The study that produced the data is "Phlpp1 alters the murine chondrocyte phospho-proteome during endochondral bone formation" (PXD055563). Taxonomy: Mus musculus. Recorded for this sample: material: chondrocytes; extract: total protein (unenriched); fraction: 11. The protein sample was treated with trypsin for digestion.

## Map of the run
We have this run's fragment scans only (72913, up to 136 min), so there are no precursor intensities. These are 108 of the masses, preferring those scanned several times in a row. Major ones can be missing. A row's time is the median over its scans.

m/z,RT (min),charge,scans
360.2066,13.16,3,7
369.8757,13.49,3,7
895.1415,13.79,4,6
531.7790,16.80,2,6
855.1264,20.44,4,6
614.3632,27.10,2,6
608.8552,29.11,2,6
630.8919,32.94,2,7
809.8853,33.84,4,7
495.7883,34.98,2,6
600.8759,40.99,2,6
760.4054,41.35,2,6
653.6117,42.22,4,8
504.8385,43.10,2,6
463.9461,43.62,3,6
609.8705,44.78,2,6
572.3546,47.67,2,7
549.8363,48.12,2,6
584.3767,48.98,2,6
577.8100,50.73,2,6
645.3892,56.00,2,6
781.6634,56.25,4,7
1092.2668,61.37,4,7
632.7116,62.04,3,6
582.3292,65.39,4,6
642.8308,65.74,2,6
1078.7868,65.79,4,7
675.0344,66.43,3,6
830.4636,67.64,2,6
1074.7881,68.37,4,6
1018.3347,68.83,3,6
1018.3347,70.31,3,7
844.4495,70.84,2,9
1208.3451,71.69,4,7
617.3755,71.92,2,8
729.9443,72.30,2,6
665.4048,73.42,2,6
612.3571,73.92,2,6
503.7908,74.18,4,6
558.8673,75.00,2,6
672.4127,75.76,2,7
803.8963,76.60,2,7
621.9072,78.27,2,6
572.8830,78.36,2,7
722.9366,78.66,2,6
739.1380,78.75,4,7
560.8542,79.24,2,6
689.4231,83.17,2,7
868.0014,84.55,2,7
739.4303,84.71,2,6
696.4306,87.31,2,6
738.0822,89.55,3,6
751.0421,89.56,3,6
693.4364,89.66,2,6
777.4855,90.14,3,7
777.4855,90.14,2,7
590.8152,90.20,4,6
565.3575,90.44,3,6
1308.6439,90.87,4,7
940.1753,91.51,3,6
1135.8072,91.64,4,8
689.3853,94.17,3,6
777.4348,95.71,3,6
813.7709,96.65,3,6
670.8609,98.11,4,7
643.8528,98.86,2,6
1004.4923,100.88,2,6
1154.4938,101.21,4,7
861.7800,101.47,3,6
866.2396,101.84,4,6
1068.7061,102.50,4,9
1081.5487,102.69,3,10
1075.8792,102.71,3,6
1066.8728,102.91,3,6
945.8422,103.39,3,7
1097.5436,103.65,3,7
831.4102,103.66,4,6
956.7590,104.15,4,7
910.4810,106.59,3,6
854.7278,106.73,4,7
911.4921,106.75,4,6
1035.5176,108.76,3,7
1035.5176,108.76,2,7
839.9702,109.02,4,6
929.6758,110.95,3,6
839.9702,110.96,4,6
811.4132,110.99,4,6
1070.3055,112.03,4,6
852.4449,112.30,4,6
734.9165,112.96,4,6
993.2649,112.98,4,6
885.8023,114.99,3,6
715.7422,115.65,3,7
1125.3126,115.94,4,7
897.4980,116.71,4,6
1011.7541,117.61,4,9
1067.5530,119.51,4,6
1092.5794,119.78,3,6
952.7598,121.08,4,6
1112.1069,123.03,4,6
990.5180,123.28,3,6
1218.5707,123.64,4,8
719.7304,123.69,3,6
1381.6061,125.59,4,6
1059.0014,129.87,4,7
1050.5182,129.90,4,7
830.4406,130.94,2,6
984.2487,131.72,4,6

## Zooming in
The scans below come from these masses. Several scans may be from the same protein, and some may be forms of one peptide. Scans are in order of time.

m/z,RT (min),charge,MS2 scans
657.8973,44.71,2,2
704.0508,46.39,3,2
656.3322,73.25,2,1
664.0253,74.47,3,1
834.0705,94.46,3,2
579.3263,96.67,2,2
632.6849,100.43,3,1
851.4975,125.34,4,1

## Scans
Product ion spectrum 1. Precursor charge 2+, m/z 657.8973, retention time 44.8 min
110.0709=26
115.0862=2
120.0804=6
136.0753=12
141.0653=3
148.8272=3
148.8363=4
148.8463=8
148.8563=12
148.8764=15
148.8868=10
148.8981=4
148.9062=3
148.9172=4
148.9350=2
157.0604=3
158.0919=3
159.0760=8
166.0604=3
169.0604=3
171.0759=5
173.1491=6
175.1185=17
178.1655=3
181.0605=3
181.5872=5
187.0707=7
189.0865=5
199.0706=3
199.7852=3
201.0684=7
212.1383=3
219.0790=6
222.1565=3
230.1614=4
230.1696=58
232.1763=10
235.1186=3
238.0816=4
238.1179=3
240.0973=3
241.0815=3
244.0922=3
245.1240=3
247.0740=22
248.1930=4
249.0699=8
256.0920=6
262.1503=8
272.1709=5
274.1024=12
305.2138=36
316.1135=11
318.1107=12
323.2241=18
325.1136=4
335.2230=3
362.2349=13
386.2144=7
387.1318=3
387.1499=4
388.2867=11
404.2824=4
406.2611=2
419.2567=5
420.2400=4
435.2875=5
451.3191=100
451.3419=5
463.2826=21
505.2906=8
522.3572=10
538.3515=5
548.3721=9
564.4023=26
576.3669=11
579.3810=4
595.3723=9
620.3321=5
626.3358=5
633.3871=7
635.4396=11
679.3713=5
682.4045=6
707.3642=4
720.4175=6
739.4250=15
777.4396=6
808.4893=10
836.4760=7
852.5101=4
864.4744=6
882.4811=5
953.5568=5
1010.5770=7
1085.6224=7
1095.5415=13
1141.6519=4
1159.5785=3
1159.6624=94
Proposed sequence: [+304.2071]-GTLGSGSK[+304.2071]
Match confidence: confident, 99%
Source protein: DNA-directed RNA polymerase subunit (Polr3a, B2RXC6)
Fragment ions:
- 305.2138: intact tag
- 362.2349: b1
- 435.2875: a2
- 451.3191: y1
- 463.2826: b2
- 538.3515: y2
- 548.3721: a3
- 576.3669: b3
- 595.3723: y3
- 633.3871: b4
- 682.4045: y4
- 720.4175: b5
- 739.4250: y5
- 777.4396: b6
- 836.4760: a7
- 852.5101: y6
- 864.4744: b7
- 953.5568: y7

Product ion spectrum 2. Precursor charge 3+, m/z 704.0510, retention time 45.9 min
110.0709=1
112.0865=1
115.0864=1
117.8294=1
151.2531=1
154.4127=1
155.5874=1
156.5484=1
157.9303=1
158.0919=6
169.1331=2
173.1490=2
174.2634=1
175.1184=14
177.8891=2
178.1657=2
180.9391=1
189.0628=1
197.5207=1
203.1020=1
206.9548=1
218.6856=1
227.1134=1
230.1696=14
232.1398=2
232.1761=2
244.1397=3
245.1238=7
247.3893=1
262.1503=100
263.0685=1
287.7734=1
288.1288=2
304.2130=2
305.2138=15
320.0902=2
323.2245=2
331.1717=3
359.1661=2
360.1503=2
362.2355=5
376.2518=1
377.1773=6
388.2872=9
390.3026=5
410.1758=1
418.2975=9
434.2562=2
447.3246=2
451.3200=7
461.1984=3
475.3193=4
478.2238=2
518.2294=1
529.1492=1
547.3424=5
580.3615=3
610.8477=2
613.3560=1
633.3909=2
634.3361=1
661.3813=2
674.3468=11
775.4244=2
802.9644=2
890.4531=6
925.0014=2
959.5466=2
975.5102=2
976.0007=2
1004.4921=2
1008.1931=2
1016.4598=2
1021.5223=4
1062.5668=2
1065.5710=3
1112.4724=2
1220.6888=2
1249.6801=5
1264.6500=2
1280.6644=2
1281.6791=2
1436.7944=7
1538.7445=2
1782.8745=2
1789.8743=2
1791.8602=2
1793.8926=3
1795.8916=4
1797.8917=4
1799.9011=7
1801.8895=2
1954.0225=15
Proposed sequence: [+304.2071]-LENNDNK[+304.2071]PVTN[+0.9840]SR
Match confidence: confident, 99%
Source protein: YTH domain-containing family protein 3 (Ythdf3, Q8BYK6) (or a close relative)
Fragment ions:
- 112.0865: Imm-R-NH3
- 158.0919: y1-NH3
- 175.1184: y1
- 244.1397: y2-H2O
- 245.1238: y2-NH3
- 262.1503: y2
- 305.2138: intact tag
- 359.1661: y3-H2O
- 360.1503: y3-NH3
- 377.1773: y3
- 390.3026: a1
- 418.2975: b1
- 461.1984: y4-NH3
- 478.2238: y4
- 547.3424: b2
- 610.8477: y8++
- 633.3909: a3
- 661.3813: b3
- 674.3468: y6
- 775.4244: b4
- 890.4531: b5
- 925.0014: b11++
- 1004.4921: b6
- 1220.6888: y8
- 1436.7944: b7

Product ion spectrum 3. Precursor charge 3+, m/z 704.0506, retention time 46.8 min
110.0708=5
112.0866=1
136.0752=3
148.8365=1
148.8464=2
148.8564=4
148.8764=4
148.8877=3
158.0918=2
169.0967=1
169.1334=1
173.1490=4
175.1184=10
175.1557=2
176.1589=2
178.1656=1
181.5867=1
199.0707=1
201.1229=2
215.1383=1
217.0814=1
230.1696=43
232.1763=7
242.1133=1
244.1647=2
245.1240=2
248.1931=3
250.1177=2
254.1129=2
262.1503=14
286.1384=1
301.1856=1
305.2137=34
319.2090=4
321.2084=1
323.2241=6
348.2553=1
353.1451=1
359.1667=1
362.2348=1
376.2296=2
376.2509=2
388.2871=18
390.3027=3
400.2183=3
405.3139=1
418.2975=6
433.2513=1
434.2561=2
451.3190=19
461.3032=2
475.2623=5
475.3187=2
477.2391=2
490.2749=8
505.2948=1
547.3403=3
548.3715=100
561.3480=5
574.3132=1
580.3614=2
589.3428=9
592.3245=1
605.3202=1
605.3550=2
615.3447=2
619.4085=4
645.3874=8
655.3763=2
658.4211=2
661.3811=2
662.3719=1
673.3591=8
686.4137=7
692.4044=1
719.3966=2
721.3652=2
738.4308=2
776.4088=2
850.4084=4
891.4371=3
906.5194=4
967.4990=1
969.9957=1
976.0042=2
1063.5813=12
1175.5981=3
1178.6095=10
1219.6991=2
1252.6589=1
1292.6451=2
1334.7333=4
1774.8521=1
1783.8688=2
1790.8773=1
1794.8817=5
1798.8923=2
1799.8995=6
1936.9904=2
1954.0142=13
The same precursor as scan 2. A modification may sit on another residue here, which would move the fragments between the two sites. Shared peaks include scan 2's b1, b2, b3, y1 and y2.
Proposed sequence: [+304.2071]-LENN[+0.9840]DNK[+304.2071]PVTNSR
Match confidence: likely, 65%
Other contenders: [+304.2071]-LEN[+0.9840]NDNK[+304.2071]PVTNSR, unlikely, 25%
The fragments leave the site open.
Source protein: YTH domain-containing family protein 3 (Ythdf3, Q8BYK6) (or a close relative)
Fragment ions, assuming the first:
- 112.0866: Imm-R-NH3
- 158.0918: y1-NH3
- 175.1184: y1
- 245.1240: y2-NH3
- 262.1503: y2
- 305.2137: intact tag
- 359.1667: y3-NH3
- 390.3027: a1
- 418.2975: b1
- 477.2391: y4
- 547.3403: b2
- 661.3811: b3
- 673.3591: y6
- 719.3966: b7++
- 776.4088: b4
- 891.4371: b5
- 1219.6991: y8
- 1334.7333: y9

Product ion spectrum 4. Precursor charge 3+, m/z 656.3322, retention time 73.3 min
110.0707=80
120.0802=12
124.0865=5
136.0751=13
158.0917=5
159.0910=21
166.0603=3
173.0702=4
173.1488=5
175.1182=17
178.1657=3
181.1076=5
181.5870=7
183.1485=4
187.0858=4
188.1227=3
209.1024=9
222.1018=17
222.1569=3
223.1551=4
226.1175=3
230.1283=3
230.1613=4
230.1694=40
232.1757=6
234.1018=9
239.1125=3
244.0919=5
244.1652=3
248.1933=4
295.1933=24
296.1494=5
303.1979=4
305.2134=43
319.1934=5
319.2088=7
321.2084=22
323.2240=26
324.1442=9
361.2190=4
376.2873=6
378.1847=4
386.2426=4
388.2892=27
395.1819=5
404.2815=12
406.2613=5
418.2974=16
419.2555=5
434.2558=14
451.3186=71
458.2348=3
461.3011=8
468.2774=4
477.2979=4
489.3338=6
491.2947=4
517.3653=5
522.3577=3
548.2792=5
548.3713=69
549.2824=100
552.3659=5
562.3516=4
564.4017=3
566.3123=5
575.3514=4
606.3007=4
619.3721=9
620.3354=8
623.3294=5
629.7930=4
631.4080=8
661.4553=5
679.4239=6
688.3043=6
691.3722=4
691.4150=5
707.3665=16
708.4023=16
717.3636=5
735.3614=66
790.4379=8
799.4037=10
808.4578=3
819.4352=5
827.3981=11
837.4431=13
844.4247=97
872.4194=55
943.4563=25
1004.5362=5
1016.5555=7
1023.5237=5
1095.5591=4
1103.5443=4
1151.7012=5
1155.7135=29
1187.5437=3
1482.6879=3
Proposed sequence: [+304.2071]-EDWHAWEC[+57.0215]PK[+304.2071] as its M+1 isotope
Match confidence: confident, 99%
Source protein: Prolyl endopeptidase FAP (Fap, P97321)
Fragment ions:
- 110.0707: Imm-H
- 159.0910: Imm-W
- 181.1076: int(HA-CO)
- 209.1024: int(HA)
- 296.1494: int(WH-CO)
- 305.2134: intact tag
- 324.1442: int(WH)
- 395.1819: int(WHA)
- 406.2613: a1
- 434.2558: b1
- 451.3186: y1
- 548.3713: y2
- 549.2824: b2
- 629.7930: b7++
- 691.3722: y3-NH3
- 707.3665: a3
- 708.4023: y3
- 735.3614: b3
- 819.4352: y4-H2O
- 837.4431: y4
- 844.4247: a4
- 872.4194: b4
- 943.4563: b5
- 1023.5237: y5

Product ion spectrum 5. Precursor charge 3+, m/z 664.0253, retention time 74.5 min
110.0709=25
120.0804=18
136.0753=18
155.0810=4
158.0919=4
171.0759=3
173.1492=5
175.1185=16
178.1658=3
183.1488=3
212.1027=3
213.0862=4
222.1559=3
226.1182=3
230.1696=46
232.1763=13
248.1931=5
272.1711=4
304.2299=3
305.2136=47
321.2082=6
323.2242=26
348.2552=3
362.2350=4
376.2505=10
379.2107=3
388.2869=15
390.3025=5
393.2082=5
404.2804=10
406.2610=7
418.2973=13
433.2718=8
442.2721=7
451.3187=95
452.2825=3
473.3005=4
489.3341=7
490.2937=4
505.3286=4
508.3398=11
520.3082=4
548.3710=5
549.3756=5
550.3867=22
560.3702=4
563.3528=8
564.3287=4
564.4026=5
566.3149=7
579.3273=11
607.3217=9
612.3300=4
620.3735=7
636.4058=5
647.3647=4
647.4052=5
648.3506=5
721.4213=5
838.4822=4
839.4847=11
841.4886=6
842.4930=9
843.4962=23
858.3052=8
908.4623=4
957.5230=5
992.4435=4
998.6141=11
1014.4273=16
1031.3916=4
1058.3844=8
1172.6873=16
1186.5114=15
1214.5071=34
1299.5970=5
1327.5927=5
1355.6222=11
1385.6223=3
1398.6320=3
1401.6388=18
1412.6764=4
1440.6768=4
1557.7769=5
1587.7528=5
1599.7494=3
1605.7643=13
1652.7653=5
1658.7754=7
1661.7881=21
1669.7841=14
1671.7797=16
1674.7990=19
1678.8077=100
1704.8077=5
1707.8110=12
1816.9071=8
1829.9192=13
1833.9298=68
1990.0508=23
Proposed sequence: [+304.2071]-QGEEEDAEIIVK[+304.2071] and a sodium ion in place of a proton (+21.982 Da), position not fixed by the fragments
Match confidence: probable, 90%
Source protein: Poly(U)-binding-splicing factor PUF60 (Puf60, Q3UEB3)
Fragment ions:
- 305.2136: intact tag
- 433.2718: b1
- 451.3187: y1
- 490.2937: b2
- 550.3867: y2
- 992.4435: b6
- 998.6141: y6
- 1186.5114: a8
- 1214.5071: b8
- 1299.5970: a9
- 1327.5927: b9
- 1412.6764: a10
- 1440.6768: b10
- 1557.7769: y11
- 1990.0508: prec

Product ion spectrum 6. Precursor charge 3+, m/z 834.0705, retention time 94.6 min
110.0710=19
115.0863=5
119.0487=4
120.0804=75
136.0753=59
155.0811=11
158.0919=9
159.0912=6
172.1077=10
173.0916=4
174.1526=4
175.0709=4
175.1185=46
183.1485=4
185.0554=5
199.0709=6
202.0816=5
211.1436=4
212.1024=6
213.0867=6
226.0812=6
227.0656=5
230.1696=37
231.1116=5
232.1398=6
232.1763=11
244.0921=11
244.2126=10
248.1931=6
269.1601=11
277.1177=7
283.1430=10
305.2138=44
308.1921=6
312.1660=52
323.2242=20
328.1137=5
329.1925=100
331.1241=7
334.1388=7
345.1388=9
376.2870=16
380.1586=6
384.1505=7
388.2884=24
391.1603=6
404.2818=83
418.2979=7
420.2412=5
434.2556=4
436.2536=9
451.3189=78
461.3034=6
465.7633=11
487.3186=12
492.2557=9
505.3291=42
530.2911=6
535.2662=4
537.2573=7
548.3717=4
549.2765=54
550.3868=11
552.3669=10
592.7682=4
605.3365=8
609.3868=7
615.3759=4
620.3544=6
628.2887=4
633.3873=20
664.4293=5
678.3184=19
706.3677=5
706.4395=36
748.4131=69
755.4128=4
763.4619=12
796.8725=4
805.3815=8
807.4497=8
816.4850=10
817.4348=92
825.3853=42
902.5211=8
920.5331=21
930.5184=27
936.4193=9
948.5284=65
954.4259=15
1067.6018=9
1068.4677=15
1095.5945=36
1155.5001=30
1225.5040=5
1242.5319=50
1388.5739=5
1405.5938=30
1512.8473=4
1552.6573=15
Proposed sequence: [+304.2071]-VTQDSLFYSSNEFEGYPGR
Match confidence: confident, 99%
Source protein: Prolyl endopeptidase FAP (Fap, P97321)
Fragment ions:
- 120.0804: Imm-F
- 136.0753: Imm-Y
- 155.0811: int(PG)
- 158.0919: y1-NH3
- 175.0709: int(SS)
- 175.1185: y1
- 202.0816: int(SN)
- 232.1398: y2
- 244.0921: int(QD)
- 277.1177: int(EF)
- 305.2138: intact tag
- 312.1660: y3-NH3
- 329.1925: y3
- 331.1241: int(QDS)
- 334.1388: int(FEG)
- 345.1388: int(TQD)
- 376.2870: a1
- 391.1603: int(NEF)
- 404.2818: b1
- 487.3186: b2-H2O
- 492.2557: y4
- 505.3291: b2
- 549.2765: y5
- 615.3759: b3-H2O
- 633.3873: b3
- 678.3184: y6
- 748.4131: b4
- 817.4348: b5-H2O
- 825.3853: y7
- 920.5331: a6
- 930.5184: b6-H2O
- 936.4193: y8-H2O
- 948.5284: b6
- 954.4259: y8
- 1067.6018: a7
- 1068.4677: y9
- 1095.5945: b7
- 1155.5001: y10
- 1225.5040: y11-NH3
- 1242.5319: y11
- 1388.5739: y12-NH3
- 1405.5938: y12
- 1552.6573: y13

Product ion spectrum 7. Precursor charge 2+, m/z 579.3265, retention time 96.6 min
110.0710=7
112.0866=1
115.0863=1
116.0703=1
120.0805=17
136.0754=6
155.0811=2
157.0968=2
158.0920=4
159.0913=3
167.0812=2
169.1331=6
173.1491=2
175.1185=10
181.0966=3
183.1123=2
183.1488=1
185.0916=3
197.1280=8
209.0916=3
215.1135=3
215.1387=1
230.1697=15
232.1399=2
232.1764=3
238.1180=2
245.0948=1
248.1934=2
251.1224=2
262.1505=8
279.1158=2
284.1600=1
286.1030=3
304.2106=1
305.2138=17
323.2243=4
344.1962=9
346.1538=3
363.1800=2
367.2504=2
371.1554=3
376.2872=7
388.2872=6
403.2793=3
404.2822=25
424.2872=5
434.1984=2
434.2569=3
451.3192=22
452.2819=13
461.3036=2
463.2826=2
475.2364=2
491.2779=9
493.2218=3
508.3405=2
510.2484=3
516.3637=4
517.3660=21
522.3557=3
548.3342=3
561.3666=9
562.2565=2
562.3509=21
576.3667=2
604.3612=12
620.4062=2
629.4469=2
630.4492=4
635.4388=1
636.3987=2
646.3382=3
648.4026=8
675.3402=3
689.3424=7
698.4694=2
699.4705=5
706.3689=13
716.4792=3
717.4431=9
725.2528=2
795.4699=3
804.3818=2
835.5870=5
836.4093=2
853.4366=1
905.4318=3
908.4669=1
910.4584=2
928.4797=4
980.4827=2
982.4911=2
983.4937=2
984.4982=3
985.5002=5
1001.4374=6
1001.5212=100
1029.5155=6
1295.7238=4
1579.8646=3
Proposed sequence: [+304.2071]-FPVFMGR
Match confidence: probable, 95%
Source protein: Plasma protease C1 inhibitor (Serping1, P97290)
Fragment ions:
- 112.0866: Imm-R-NH3
- 120.0805: Imm-F
- 158.0920: y1-NH3
- 175.1185: y1
- 215.1135: y2-NH3
- 232.1399: y2
- 305.2138: intact tag
- 346.1538: y3-NH3
- 363.1800: y3
- 424.2872: a1
- 452.2819: b1
- 493.2218: y4-NH3
- 510.2484: y4
- 620.4062: a3
- 648.4026: b3
- 689.3424: y6-NH3
- 706.3689: y6
- 795.4699: b4

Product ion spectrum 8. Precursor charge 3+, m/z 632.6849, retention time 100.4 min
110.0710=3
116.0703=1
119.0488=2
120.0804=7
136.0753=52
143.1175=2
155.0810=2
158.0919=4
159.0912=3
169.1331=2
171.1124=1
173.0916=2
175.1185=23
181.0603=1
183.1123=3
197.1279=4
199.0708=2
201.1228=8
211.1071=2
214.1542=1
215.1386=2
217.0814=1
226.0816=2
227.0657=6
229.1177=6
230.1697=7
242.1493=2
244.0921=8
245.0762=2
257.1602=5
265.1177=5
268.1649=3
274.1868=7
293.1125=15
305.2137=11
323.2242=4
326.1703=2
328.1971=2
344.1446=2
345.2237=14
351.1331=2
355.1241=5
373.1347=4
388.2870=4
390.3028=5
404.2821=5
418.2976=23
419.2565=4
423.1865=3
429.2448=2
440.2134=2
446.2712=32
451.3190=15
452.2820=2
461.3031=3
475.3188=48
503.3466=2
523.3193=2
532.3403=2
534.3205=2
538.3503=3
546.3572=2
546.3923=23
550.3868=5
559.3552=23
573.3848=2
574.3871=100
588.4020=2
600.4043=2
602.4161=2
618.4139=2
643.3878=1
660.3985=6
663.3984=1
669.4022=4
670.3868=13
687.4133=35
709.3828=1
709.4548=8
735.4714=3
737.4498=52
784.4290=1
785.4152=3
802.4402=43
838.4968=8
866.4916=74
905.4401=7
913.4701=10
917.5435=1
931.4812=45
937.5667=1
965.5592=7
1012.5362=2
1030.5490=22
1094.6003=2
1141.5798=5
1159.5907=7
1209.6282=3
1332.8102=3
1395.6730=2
Proposed sequence: [+304.2071]-LGVYEVEDQLTAVR
Match confidence: confident, 99%
Source protein: Prolyl endopeptidase FAP (Fap, P97321)
Fragment ions:
- 136.0753: Imm-Y
- 143.1175: int(AV-CO)
- 155.0810: int(TA-H2O)
- 158.0919: y1-NH3
- 171.1124: int(AV)
- 173.0916: int(TA)
- 175.1185: y1
- 197.1279: int(LT-H2O)
- 201.1228: int(EV-CO)
- 211.1071: int(EV-H2O)
- 214.1542: int(QL-CO)
- 215.1386: int(LT)
- 217.0814: int(ED-CO)
- 227.0657: int(ED-H2O)
- 229.1177: int(EV)
- 242.1493: int(QL)
- 244.0921: int(DQ)
- 245.0762: int(ED)
- 257.1602: y2-NH3
- 265.1177: int(YE-CO)
- 274.1868: y2
- 293.1125: int(YE)
- 305.2137: intact tag
- 328.1971: y3-NH3
- 344.1446: int(VED)
- 345.2237: y3
- 355.1241: int(EDQ-H2O)
- 373.1347: int(EDQ)
- 390.3028: a1
- 418.2976: b1
- 429.2448: y4-NH3
- 446.2712: y4
- 475.3188: b2
- 546.3923: a3
- 559.3552: y5
- 574.3871: b3
- 669.4022: y6-H2O
- 670.3868: y6-NH3
- 687.4133: y6
- 709.4548: a4
- 737.4498: b4
- 784.4290: y7-H2O
- 785.4152: y7-NH3
- 802.4402: y7
- 838.4968: a5
- 866.4916: b5
- 913.4701: y8-H2O
- 931.4812: y8
- 937.5667: a6
- 965.5592: b6
- 1012.5362: y9-H2O
- 1030.5490: y9
- 1094.6003: b7
- 1141.5798: y10-H2O
- 1159.5907: y10
- 1209.6282: b8

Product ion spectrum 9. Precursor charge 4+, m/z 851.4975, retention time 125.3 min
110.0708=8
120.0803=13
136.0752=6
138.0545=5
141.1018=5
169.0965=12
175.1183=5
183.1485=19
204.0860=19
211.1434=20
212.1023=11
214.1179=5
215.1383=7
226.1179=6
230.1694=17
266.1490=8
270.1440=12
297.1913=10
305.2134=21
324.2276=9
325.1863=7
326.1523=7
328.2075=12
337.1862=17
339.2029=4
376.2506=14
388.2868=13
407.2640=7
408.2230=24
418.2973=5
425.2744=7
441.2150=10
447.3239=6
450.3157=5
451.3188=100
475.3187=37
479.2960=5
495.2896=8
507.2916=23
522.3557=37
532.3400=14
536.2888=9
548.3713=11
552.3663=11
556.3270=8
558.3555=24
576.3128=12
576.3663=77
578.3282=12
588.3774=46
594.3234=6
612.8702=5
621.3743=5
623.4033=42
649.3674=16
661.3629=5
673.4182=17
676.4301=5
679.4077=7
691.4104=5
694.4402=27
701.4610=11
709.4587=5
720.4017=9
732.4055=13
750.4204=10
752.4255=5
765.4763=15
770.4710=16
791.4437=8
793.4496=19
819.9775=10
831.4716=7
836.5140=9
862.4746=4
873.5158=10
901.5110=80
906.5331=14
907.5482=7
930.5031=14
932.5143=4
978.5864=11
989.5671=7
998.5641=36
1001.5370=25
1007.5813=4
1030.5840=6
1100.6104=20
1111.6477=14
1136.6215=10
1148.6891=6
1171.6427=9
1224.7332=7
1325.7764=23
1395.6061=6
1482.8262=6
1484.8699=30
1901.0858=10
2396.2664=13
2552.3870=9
Proposed sequence: [+304.2071]-AVTPPMPLLTPATPGGLPPAAAVAAAAATAK[+304.2071]
Match confidence: confident, 99%
Source protein: Poly(U)-binding-splicing factor PUF60 (Puf60, Q3UEB3)
Fragment ions:
- 141.1018: int(PA-CO)
- 169.0965: int(PA)
- 183.1485: int(PL-CO)
- 211.1434: int(PL)
- 212.1023: int(PGG)
- 214.1179: int(AAA)
- 215.1383: int(LT)
- 266.1490: int(PPA)
- 270.1440: int(TPA)
- 305.2134: intact tag
- 324.2276: int(PLL)
- 325.1863: int(PGGL)
- 326.1523: int(PPM)
- 337.1862: int(PPAA)
- 376.2506: b1
- 408.2230: int(PPAAA)
- 425.2744: int(PLLT)
- 447.3239: a2
- 451.3188: y1
- 475.3187: b2
- 507.2916: int(PPAAAV)
- 522.3557: y2
- 536.2888: int(PPMPL)
- 548.3713: a3
- 558.3555: b3-H2O
- 576.3663: b3
- 623.4033: y3
- 673.4182: b4
- 676.4301: y4-H2O
- 694.4402: y4
- 765.4763: y5
- 770.4710: b5
- 836.5140: y6
- 873.5158: a6
- 901.5110: b6
- 907.5482: y7
- 978.5864: y8
- 998.5641: b7
- 1030.5840: y21-H2O++
- 1111.6477: b8
- 1148.6891: y10
- 1224.7332: b9
- 1325.7764: b10
- 1484.8699: y14
- 1901.0858: b17-H2O

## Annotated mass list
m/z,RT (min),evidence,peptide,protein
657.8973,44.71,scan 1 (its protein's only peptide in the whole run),[+304.2071]-GTLGSGSK[+304.2071],Polr3a (rests on one peptide)
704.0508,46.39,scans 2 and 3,[+304.2071]-LENNDNK[+304.2071]PVTN[+0.9840]SR,Ythdf3 (or a close relative)
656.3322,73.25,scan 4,[+304.2071]-EDWHAWEC[+57.0215]PK[+304.2071] as its M+1 isotope,Fap
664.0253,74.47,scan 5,"[+304.2071]-QGEEEDAEIIVK[+304.2071] and a sodium ion in place of a proton (+21.982 Da), position not fixed by the fragments",Puf60
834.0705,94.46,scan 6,[+304.2071]-VTQDSLFYSSNEFEGYPGR,Fap
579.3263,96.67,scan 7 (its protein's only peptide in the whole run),[+304.2071]-FPVFMGR,Serping1 (rests on one peptide)
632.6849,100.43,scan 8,[+304.2071]-LGVYEVEDQLTAVR,Fap
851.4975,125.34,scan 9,[+304.2071]-AVTPPMPLLTPATPGGLPPAAAVAAAAATAK[+304.2071],Puf60

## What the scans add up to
- Scans 4, 6 and 8: 3 peptides of Prolyl endopeptidase FAP (Fap, P97321). These scans cover residues 325-334, 403-421 and 592-605 of its 761 residues.
- Scans 5 and 9: 2 peptides of Poly(U)-binding-splicing factor PUF60 (Puf60, Q3UEB3). These scans cover residues 307-337 and 508-519 of its 564 residues.